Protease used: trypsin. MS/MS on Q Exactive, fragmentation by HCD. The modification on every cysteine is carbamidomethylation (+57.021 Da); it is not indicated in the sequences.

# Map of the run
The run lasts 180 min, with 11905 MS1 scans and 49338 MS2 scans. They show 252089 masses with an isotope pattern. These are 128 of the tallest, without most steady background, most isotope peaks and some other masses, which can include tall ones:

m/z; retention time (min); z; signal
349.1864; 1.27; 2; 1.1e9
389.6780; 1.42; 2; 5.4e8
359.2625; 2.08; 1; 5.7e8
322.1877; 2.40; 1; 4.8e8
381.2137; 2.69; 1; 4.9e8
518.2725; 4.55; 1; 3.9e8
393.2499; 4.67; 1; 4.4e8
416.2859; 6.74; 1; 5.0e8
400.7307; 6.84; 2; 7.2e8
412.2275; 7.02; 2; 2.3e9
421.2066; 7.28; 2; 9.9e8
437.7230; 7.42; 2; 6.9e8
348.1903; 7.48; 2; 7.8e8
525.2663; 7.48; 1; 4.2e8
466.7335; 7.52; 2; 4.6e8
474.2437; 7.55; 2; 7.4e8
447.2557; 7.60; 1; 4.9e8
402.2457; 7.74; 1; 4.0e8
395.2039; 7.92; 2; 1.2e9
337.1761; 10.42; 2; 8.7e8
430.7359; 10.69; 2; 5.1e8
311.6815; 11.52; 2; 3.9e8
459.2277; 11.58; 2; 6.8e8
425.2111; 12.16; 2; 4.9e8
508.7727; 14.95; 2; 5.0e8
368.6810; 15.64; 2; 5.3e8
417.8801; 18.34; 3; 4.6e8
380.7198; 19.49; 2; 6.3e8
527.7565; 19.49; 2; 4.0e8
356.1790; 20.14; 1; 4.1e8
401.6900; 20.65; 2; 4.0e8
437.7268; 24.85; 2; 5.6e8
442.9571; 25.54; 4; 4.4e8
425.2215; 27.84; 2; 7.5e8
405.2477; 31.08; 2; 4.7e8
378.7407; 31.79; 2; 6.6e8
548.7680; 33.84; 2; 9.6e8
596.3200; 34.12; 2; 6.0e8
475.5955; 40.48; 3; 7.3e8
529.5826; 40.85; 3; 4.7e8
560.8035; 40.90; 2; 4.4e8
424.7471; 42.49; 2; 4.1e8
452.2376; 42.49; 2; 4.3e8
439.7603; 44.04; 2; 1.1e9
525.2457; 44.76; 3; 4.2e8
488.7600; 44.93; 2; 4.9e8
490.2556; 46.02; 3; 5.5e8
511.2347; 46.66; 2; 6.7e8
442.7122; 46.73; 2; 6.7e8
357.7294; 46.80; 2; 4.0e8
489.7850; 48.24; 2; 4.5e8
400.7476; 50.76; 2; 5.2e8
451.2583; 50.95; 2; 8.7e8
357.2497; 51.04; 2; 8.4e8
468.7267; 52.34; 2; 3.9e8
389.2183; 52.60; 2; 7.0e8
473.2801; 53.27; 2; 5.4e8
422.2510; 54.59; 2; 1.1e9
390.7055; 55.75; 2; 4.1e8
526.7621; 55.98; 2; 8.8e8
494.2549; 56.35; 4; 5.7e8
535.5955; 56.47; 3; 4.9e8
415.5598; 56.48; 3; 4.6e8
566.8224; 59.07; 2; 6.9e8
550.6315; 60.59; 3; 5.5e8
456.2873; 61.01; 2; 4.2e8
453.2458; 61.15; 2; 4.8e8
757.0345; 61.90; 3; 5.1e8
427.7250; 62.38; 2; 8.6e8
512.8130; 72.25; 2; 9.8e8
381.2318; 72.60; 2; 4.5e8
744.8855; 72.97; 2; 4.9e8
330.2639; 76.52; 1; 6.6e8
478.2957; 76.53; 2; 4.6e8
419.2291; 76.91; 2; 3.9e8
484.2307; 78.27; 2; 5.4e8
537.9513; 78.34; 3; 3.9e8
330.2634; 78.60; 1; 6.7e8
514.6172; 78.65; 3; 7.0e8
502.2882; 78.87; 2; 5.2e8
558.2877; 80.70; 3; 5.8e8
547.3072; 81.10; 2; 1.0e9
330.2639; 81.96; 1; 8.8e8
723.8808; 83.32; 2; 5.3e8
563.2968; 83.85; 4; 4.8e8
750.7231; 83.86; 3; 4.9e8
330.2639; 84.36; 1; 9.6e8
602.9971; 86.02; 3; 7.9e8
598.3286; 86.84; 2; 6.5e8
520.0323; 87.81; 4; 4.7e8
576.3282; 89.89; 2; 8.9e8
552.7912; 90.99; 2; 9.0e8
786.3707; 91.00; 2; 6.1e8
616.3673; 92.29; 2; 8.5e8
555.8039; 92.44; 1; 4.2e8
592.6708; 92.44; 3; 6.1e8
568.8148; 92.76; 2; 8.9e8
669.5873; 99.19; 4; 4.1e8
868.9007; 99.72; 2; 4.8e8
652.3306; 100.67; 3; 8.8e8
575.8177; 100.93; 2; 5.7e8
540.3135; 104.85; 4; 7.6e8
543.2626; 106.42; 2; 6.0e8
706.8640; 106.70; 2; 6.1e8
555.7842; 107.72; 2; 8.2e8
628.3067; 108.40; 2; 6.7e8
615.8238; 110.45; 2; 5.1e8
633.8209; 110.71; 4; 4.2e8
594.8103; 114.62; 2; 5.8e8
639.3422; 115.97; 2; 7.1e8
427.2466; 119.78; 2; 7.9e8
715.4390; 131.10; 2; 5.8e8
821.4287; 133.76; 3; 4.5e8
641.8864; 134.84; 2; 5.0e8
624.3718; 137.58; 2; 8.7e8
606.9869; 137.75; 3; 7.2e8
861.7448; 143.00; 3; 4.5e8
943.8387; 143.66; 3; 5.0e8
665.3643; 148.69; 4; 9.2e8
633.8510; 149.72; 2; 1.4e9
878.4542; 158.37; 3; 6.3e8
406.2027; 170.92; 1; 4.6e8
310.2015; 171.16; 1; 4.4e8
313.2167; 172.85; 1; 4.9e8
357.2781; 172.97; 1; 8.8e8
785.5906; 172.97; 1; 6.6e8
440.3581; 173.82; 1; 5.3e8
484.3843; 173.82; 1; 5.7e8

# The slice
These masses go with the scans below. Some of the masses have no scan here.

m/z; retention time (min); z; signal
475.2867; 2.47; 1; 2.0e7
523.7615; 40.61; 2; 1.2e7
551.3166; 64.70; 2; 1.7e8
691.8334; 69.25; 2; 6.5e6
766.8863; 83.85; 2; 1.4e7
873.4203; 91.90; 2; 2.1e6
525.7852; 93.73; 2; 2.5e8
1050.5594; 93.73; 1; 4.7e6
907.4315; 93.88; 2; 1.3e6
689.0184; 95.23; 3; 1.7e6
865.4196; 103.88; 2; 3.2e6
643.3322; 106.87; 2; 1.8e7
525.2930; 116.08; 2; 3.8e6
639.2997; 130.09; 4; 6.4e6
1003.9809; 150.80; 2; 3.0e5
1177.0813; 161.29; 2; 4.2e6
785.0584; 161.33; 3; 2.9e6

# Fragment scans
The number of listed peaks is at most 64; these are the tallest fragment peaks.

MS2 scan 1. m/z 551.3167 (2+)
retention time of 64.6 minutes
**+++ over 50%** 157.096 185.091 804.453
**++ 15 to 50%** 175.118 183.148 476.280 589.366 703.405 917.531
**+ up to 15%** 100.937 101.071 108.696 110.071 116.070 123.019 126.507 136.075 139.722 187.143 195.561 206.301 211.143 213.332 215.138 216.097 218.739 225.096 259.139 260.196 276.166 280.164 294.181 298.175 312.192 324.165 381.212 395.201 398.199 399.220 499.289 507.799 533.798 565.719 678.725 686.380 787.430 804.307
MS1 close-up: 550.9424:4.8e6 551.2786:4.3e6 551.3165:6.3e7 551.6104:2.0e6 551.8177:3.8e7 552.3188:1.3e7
Assignment: SPITNISITR
Confidence in the match: secure, 99%
Fragment annotation: 157.096 = a2 | 175.118 = y1 | 183.148 = int. PI-CO | 185.091 = b2 | 187.143 = int. IT-CO | 211.143 = int. PI | 215.138 = int. IT | 216.097 = int. TN | 259.139 = y2-NH3 | 276.166 = y2 | 280.164 = b3-H2O | 294.181 = int. PIT-H2O | 298.175 = b3 | 312.192 = int. PIT | 381.212 = b4-H2O | 399.220 = b4 | 476.280 = y4 | 499.289 = y9-NH3(2+) | 507.799 = y9(2+) | 589.366 = y5 | 686.380 = y6-NH3 | 703.405 = y6 | 787.430 = y7-NH3 | 804.453 = y7 | 917.531 = y8

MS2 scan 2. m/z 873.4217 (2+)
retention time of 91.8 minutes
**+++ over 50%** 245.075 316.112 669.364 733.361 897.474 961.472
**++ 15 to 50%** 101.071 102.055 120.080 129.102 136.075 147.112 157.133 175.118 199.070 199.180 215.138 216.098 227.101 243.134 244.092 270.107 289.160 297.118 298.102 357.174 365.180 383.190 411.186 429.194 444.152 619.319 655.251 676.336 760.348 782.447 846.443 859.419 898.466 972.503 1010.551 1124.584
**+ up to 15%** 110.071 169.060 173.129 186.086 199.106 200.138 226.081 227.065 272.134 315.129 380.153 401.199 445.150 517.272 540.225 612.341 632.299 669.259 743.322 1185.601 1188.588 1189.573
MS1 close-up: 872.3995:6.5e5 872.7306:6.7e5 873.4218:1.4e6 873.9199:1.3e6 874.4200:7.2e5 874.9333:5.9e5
Assignment: EDAIENIDIGGPTM[+15.9949]VR
Confidence in the match: favoured, 65%
Not ruled out: EDAIENIDIGGP[+15.9949]TMVR [outside chance, 10%]; other [outside chance, 25%]
Fragment annotation, taking the likeliest candidate: 102.055 = a1 | 175.118 = y1 | 227.065 = b2-H2O | 245.075 = b2 | 298.102 = b3-H2O | 316.112 = b3 | 357.174 = int. IEN | 401.199 = a4 | 411.186 = b4-H2O | 429.194 = b4 | 540.225 = b5-H2O | 612.341 = y6-CH4SO | 619.319 = y5 | 655.251 = b6-NH3 | 669.364 = y7-CH4SO | 676.336 = y6 | 733.361 = y7 | 782.447 = y8-CH4SO | 846.443 = y8 | 897.474 = y9-CH4SO | 961.472 = y9 | 1010.551 = y10-CH4SO | 1188.588 = y11

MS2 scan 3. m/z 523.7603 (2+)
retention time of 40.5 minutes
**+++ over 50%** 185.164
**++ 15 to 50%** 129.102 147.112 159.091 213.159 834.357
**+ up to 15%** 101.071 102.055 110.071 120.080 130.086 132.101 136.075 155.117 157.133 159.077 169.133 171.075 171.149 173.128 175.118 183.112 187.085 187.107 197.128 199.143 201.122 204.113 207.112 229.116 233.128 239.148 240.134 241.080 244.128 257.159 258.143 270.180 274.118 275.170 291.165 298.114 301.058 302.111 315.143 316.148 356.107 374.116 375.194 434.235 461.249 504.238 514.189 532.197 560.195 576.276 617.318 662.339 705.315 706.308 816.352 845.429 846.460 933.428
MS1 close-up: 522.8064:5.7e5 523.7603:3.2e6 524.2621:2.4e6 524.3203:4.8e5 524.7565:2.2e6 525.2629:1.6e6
Assignment: IVEEDWQK
Confidence in the match: secure, 99%
Fragment annotation: 101.071 = imm(Q) | 102.055 = imm(E) | 129.102 = y1-H2O | 130.086 = y1-NH3 | 147.112 = y1 | 159.091 = imm(W) | 185.164 = a2 | 201.122 = int. VE-CO | 213.159 = b2 | 229.116 = int. VE | 257.159 = y2-H2O | 258.143 = y2-NH3 | 274.118 = int. DW-CO | 275.170 = y2 | 302.111 = int. DW | 315.143 = int. WQ | 356.107 = int. EED-H2O | 374.116 = int. EED | 461.249 = y3 | 560.195 = int. EEDW | 576.276 = y4 | 705.315 = y5 | 816.352 = y6-H2O | 834.357 = y6 | 933.428 = y7

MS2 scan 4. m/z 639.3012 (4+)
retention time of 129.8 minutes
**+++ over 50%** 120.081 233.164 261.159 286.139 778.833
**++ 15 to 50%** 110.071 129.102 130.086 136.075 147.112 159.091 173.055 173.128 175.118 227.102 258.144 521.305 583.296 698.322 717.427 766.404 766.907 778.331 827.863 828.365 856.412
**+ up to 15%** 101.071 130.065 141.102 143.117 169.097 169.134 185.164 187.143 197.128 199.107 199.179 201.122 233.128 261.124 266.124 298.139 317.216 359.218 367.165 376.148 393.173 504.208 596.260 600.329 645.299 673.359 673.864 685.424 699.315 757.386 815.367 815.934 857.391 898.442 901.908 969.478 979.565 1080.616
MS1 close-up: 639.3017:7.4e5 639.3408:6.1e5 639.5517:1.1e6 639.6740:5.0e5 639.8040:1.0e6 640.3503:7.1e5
Assignment: LFNGGHM[+15.9949]VPM[+15.9949]DQPEASLDFFNR
Confidence in the match: probable, 85%
Not ruled out: other [outside chance, 15%]
Fragment annotation: 101.071 = imm(Q) | 110.071 = imm(H) | 120.081 = imm(F) | 175.118 = y1 | 233.164 = a2 | 261.159 = b2 | 298.139 = int. PEA | 583.296 = y4 | 698.322 = y5 | 898.442 = y7

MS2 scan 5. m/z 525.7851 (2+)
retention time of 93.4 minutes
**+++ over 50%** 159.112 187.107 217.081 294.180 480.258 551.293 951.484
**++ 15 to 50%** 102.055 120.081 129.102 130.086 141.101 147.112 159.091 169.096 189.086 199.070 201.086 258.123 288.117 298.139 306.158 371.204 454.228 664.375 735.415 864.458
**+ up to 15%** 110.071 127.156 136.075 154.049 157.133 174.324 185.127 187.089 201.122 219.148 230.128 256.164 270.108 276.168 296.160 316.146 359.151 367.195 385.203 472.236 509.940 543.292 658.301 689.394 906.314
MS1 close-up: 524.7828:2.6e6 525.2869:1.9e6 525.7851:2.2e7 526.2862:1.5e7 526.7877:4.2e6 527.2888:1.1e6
Assignment: VSEAIAWFK
Confidence in the match: secure, 99%
Fragment annotation: 102.055 = imm(E) | 120.081 = imm(F) | 129.102 = y1-H2O | 130.086 = y1-NH3 | 147.112 = y1 | 157.133 = int. AI-CO | 159.091 = imm(W) | 159.112 = a2 | 169.096 = b2-H2O | 185.127 = int. AI | 187.107 = b2 | 189.086 = int. SE-CO | 199.070 = int. SE-H2O | 201.086 = int. EA | 217.081 = int. SE | 230.128 = int. AW-CO | 256.164 = int. AIA | 258.123 = int. AW | 270.108 = int. SEA-H2O | 276.168 = y2-H2O | 288.117 = int. SEA | 294.180 = y2 | 298.139 = b3-H2O | 316.146 = b3 | 371.204 = int. IAW | 385.203 = int. EAIA | 480.258 = y3 | 551.293 = y4 | 664.375 = y5 | 735.415 = y6 | 864.458 = y7 | 951.484 = y8

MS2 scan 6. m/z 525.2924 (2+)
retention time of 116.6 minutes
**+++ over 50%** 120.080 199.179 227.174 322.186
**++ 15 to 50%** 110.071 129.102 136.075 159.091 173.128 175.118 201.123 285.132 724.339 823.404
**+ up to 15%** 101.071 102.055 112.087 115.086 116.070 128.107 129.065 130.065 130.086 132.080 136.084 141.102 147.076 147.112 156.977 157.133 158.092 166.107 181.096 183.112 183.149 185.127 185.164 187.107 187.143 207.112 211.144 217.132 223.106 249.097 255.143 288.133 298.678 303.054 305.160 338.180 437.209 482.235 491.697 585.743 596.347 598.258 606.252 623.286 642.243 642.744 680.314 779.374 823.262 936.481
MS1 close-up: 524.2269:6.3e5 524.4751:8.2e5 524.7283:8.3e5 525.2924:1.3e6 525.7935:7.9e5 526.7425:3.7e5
Assignment: LLVTWDFR
Confidence in the match: secure, 99%
Fragment annotation: 112.087 = imm(R-NH3) | 120.080 = imm(F) | 158.092 = y1-NH3 | 159.091 = imm(W) | 173.128 = int. VT-CO | 175.118 = y1 | 183.112 = int. VT-H2O | 199.179 = a2 | 201.123 = int. VT | 227.174 = b2 | 288.133 = int. TW | 305.160 = y2-NH3 | 322.186 = y2 | 437.209 = y3 | 606.252 = y4-NH3 | 623.286 = y4 | 724.339 = y5 | 823.404 = y6 | 936.481 = y7

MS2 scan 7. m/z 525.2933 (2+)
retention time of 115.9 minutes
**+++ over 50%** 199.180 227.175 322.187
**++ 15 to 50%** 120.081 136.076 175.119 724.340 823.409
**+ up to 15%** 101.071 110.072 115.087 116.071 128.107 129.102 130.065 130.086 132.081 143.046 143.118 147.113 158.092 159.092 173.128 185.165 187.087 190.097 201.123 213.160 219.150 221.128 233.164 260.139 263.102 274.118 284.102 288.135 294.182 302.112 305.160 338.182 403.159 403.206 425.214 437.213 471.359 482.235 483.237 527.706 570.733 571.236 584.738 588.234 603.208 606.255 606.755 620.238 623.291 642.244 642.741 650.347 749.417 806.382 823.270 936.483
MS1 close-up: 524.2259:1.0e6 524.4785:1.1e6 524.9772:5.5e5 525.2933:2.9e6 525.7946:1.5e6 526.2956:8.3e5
The same precursor as scan 6. Recurring here: scan 6's b2, y1, y2, y3, y4, y5 and y6.
Assignment: LLVTWDFR
Confidence in the match: secure, 99%
Fragment annotation: 120.081 = imm(F) | 158.092 = y1-NH3 | 159.092 = imm(W) | 173.128 = int. VT-CO | 175.119 = y1 | 185.165 = int. LV-CO | 199.180 = a2 | 201.123 = int. VT | 213.160 = int. LV | 227.175 = b2 | 260.139 = int. TW-CO | 263.102 = int. DF | 274.118 = int. WD-CO | 288.135 = int. TW | 302.112 = int. WD | 305.160 = y2-NH3 | 322.187 = y2 | 403.159 = int. TWD | 403.206 = y6-H2O(2+) | 437.213 = y3 | 623.291 = y4 | 724.340 = y5 | 806.382 = y6-NH3 | 823.409 = y6

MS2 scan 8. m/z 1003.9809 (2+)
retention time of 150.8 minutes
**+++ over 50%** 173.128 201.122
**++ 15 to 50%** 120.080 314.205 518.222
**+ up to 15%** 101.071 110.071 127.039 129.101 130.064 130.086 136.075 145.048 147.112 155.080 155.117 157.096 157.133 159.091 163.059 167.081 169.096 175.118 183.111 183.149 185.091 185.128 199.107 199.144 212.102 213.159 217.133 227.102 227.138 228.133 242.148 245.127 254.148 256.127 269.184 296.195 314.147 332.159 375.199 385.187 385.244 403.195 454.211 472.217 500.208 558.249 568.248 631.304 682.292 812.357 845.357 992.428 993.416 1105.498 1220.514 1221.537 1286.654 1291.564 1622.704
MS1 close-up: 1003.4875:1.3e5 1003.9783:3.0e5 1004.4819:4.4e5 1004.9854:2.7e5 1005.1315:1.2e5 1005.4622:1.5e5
Assignment: TVIAPSFADIFYNNCFK
Confidence in the match: secure, 99%
Fragment annotation: 120.080 = imm(F) | 129.101 = y1-H2O | 130.086 = y1-NH3 | 136.075 = imm(Y) | 147.112 = y1 | 157.096 = int. PS-CO | 157.133 = int. IA-CO | 167.081 = int. PS-H2O | 169.096 = int. AP | 173.128 = a2 | 183.111 = b2-H2O | 185.091 = int. PS | 185.128 = int. IA | 201.122 = b2 | 213.159 = int. VI | 256.127 = int. APS | 296.195 = b3-H2O | 314.147 = int. PSF-H2O | 314.205 = b3 | 332.159 = int. PSF | 385.244 = b4 | 403.195 = int. APSF | 454.211 = y3 | 518.222 = int. PSFAD | 568.248 = y4 | 631.304 = int. PSFADI | 682.292 = y5 | 845.357 = y6 | 992.428 = y7 | 1105.498 = y8 | 1220.514 = y9 | 1291.564 = y10 | 1622.704 = y13

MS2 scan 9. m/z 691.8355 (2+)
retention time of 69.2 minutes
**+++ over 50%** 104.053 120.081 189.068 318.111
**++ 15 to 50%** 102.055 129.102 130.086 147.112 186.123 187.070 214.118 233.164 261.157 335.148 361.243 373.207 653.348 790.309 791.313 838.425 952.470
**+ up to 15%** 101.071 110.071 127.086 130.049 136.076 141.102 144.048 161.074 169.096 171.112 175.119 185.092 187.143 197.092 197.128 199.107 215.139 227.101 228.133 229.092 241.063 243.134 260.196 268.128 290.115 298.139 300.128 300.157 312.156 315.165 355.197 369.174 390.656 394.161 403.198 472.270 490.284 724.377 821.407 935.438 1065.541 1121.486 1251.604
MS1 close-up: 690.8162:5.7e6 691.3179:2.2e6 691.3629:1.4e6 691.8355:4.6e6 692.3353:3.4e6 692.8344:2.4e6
Assignment: MGEINNAYETLK
Confidence in the match: secure, 99%
Fragment annotation: 102.055 = imm(E) | 104.053 = imm(M) | 129.102 = y1-H2O | 130.086 = y1-NH3 | 136.076 = imm(Y) | 147.112 = y1 | 161.074 = a2 | 187.070 = int. GE | 187.143 = int. TL-CO | 189.068 = b2 | 197.128 = int. TL-H2O | 215.139 = int. TL | 228.133 = int. IN | 229.092 = int. NN | 243.134 = int. EI | 260.196 = y2 | 290.115 = a3 | 300.128 = int. NNA | 300.157 = int. GEI | 318.111 = b3 | 361.243 = y3 | 394.161 = int. YET | 472.270 = y4-H2O | 490.284 = y4 | 653.348 = y5 | 724.377 = y6 | 821.407 = y7-NH3 | 838.425 = y7 | 935.438 = y8-NH3 | 952.470 = y8 | 1065.541 = y9 | 1251.604 = y11

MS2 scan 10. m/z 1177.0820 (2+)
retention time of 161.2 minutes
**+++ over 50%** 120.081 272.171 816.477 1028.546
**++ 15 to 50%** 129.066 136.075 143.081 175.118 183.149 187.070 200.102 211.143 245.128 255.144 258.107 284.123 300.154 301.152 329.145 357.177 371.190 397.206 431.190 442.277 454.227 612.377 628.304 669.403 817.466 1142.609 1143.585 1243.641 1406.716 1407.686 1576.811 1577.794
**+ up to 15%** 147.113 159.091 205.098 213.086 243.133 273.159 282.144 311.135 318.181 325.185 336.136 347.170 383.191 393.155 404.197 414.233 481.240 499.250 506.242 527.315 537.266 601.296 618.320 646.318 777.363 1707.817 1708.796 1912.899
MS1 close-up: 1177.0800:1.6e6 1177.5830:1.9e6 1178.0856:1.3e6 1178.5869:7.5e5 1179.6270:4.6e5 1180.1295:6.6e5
Assignment: AAGELGFMGLYTNPDFGGLGLPR
Confidence in the match: secure, 99%
Fragment annotation: 120.081 = imm(F) | 129.066 = int. AG | 136.075 = imm(Y) | 143.081 = b2 | 175.118 = y1 | 183.149 = int. LP-CO | 187.070 = int. GE | 200.102 = b3 | 205.098 = int. GF | 211.143 = int. LP | 213.086 = int. PD | 243.133 = int. EL | 255.144 = y2-NH3 | 258.107 = int. AGE | 272.171 = y2 | 282.144 = int. GEL-H2O | 300.154 = int. GEL | 301.152 = a4 | 311.135 = b4-H2O | 318.181 = int. LGF | 329.145 = b4 | 336.136 = int. GFM | 357.177 = int. GELG | 371.190 = int. AGEL | 393.155 = int. GFMG | 442.277 = y4 | 481.240 = b6-H2O | 499.250 = b6 | 612.377 = y6 | 618.320 = a7 | 628.304 = b7-H2O | 646.318 = b7 | 669.403 = y7 | 777.363 = b8 | 816.477 = y8 | 1028.546 = y10 | 1243.641 = y12 | 1406.716 = y13 | 1576.811 = y15

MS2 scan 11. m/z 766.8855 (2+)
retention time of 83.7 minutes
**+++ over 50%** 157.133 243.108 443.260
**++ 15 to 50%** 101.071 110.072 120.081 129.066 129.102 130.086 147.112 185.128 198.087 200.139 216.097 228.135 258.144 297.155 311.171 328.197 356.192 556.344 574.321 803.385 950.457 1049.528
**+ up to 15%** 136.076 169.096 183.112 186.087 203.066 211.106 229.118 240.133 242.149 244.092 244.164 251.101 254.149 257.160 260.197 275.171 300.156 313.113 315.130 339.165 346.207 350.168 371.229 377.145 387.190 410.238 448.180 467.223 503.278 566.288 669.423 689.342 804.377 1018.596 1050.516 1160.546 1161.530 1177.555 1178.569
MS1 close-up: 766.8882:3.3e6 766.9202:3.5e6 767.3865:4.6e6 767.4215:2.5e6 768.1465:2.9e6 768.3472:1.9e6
Assignment: GANIQVFNDANELK
Confidence in the match: secure, 99%
Fragment annotation: 101.071 = a2 | 120.081 = imm(F) | 129.066 = b2 | 129.102 = y1-H2O | 130.086 = y1-NH3 | 147.112 = y1 | 243.108 = b3 | 260.197 = y2 | 315.130 = int. ANE | 328.197 = a4 | 339.165 = b4-NH3 | 356.192 = b4 | 371.229 = y3-H2O | 377.145 = int. FND | 448.180 = int. FNDA | 467.223 = b5-NH3 | 503.278 = y4 | 566.288 = b6-NH3 | 574.321 = y5 | 689.342 = y6 | 803.385 = y7 | 950.457 = y8 | 1049.528 = y9 | 1160.546 = y10-NH3

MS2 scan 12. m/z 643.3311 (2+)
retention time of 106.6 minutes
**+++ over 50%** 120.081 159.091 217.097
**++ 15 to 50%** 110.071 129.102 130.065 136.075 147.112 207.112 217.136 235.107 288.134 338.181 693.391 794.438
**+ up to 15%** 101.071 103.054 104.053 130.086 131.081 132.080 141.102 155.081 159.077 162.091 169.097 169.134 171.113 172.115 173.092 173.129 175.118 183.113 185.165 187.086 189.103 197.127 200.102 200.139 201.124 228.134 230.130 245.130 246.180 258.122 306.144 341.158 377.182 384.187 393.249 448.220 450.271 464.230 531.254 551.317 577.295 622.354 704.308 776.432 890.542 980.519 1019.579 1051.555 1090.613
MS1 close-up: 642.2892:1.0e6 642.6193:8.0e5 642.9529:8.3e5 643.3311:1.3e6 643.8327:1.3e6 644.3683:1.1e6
Assignment: FSAWTAATGFVK
Confidence in the match: secure, 99%
Fragment annotation: 120.081 = imm(F) | 129.102 = y1-H2O | 130.086 = y1-NH3 | 131.081 = int. SA-CO | 147.112 = y1 | 155.081 = int. TA-H2O | 159.077 = int. SA | 159.091 = imm(W) | 173.092 = int. TA | 207.112 = a2 | 217.097 = b2-H2O | 230.130 = int. AW-CO | 235.107 = b2 | 246.180 = y2 | 258.122 = int. AW | 288.134 = b3-H2O | 306.144 = b3 | 377.182 = int. ATGF | 393.249 = y3 | 450.271 = y4 | 551.317 = y5 | 622.354 = y6 | 693.391 = y7 | 776.432 = y8-H2O | 794.438 = y8 | 980.519 = y9 | 1051.555 = y10

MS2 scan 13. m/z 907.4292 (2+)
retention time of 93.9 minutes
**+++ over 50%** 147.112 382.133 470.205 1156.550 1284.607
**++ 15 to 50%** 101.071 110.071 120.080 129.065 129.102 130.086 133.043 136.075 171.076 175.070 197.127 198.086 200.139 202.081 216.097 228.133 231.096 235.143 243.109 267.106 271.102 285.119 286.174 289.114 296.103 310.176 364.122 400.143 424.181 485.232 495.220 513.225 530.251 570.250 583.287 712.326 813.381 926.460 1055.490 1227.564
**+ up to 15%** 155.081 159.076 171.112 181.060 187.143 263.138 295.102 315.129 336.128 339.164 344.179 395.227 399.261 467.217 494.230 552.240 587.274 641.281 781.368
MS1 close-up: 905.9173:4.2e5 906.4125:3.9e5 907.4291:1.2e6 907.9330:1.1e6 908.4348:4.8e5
Assignment: GASSNLGATELTELCYK
Confidence in the match: secure, 99%
Fragment annotation: 101.071 = a2 | 129.065 = b2 | 129.102 = y1-H2O | 130.086 = y1-NH3 | 133.043 = imm(C(cam)) | 136.075 = imm(Y) | 147.112 = y1 | 159.076 = int. AS | 171.112 = int. LG | 175.070 = int. SS | 198.086 = b3-H2O | 200.139 = int. NL-CO | 202.081 = int. SN | 216.097 = b3 | 228.133 = int. NL | 231.096 = int. TE | 271.102 = int. SSN-H2O | 285.119 = b4-H2O | 289.114 = int. SSN | 310.176 = y2 | 344.179 = int. TEL | 400.143 = b5-NH3 | 470.205 = y3 | 513.225 = b6-NH3 | 530.251 = b6 | 570.250 = b7-NH3 | 583.287 = y4 | 587.274 = b7 | 641.281 = b8-NH3 | 712.326 = y5 | 813.381 = y6 | 926.460 = y7 | 1156.550 = y9 | 1284.607 = y11

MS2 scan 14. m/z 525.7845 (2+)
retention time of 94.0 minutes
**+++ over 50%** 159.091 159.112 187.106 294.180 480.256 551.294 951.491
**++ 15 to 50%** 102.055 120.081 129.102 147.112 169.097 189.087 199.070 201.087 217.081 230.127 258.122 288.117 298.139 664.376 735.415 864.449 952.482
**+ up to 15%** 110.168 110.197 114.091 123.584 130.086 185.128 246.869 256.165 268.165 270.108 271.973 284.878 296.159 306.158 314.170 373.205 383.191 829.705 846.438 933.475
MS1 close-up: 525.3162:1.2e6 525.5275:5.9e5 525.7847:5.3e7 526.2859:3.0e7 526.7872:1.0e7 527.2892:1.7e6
Same precursor as scan 5. The peaks in common include scan 5's y1, y2, y3, y4, y5, y6, y7 and y8.
Assignment: VSEAIAWFK
Confidence in the match: secure, 99%
Fragment annotation: 102.055 = imm(E) | 120.081 = imm(F) | 129.102 = y1-H2O | 130.086 = y1-NH3 | 147.112 = y1 | 159.091 = imm(W) | 159.112 = a2 | 169.097 = b2-H2O | 185.128 = int. AI | 187.106 = b2 | 189.087 = int. SE-CO | 199.070 = int. SE-H2O | 201.087 = int. EA | 217.081 = int. SE | 230.127 = int. AW-CO | 256.165 = int. AIA | 258.122 = int. AW | 270.108 = int. SEA-H2O | 288.117 = int. SEA | 294.180 = y2 | 296.159 = int. EAI-H2O | 298.139 = b3-H2O | 314.170 = int. EAI | 480.256 = y3 | 551.294 = y4 | 664.376 = y5 | 735.415 = y6 | 846.438 = y7-H2O | 864.449 = y7 | 933.475 = y8-H2O | 951.491 = y8

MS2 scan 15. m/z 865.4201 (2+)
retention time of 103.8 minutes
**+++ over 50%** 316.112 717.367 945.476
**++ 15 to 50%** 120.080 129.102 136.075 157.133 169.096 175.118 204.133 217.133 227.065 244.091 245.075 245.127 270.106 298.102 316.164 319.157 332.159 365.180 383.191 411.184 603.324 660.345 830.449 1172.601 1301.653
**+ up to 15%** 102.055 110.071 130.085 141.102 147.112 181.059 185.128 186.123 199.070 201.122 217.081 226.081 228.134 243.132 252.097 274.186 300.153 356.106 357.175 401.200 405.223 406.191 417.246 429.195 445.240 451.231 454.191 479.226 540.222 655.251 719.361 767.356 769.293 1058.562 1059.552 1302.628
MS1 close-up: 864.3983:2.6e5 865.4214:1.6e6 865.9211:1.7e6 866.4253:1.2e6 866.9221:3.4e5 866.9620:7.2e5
Assignment: EDAIENIDIGGPTMVR
Confidence in the match: secure, 99%
Fragment annotation: 102.055 = a1 | 157.133 = int. AI-CO | 175.118 = y1 | 185.128 = int. AI | 217.081 = a2 | 226.081 = int. EN-H2O | 227.065 = b2-H2O | 228.134 = int. NI | 243.132 = int. IE | 244.091 = int. EN | 245.075 = b2 | 274.186 = y2 | 298.102 = b3-H2O | 300.153 = int. DAI | 316.112 = b3 | 332.159 = int. TMV | 357.175 = int. IEN | 401.200 = a4 | 405.223 = y3 | 411.184 = b4-H2O | 429.195 = b4 | 540.222 = b5-H2O | 603.324 = y5 | 655.251 = b6-NH3 | 660.345 = y6 | 717.367 = y7 | 767.356 = b7-H2O | 830.449 = y8 | 945.476 = y9 | 1058.562 = y10 | 1172.601 = y11 | 1301.653 = y12

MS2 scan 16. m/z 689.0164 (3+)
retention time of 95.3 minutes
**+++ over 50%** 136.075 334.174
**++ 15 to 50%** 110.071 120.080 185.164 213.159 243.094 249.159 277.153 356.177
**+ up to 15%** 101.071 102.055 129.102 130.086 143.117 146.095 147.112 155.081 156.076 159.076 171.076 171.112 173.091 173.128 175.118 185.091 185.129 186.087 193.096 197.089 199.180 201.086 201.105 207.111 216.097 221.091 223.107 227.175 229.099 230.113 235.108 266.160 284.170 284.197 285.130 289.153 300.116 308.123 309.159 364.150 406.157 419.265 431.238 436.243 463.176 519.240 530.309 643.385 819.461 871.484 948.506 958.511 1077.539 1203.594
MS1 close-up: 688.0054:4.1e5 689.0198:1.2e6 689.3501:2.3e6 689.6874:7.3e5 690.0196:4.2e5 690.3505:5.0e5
Assignment: VLAEYANTSSASPMIVFHK
Confidence in the match: secure, 99%
Fragment annotation: 102.055 = imm(E) | 110.071 = imm(H) | 120.080 = imm(F) | 129.102 = y1-H2O | 130.086 = y1-NH3 | 136.075 = imm(Y) | 147.112 = y1 | 185.164 = a2 | 213.159 = b2 | 266.160 = y2-H2O | 284.170 = y2 | 284.197 = b3 | 364.150 = int. AEY | 431.238 = y3 | 436.243 = y7(2+) | 530.309 = y4 | 643.385 = y5 | 871.484 = y7 | 958.511 = y8

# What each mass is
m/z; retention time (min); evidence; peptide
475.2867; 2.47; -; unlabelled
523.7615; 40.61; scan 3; IVEEDWQK
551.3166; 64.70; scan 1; SPITNISITR
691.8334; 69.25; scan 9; MGEINNAYETLK
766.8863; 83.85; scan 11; GANIQVFNDANELK
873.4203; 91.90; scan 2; EDAIENIDIGGPTM[+15.9949]VR (uncertain)
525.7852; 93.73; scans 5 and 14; VSEAIAWFK
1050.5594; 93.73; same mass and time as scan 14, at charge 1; VSEAIAWFK
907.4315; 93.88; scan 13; GASSNLGATELTELCYK
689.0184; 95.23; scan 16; VLAEYANTSSASPMIVFHK
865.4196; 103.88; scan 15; EDAIENIDIGGPTMVR
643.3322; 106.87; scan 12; FSAWTAATGFVK
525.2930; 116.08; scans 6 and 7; LLVTWDFR
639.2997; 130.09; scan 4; LFNGGHM[+15.9949]VPM[+15.9949]DQPEASLDFFNR
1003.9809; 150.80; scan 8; TVIAPSFADIFYNNCFK
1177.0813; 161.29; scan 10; AAGELGFMGLYTNPDFGGLGLPR
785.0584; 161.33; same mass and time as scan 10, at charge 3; AAGELGFMGLYTNPDFGGLGLPR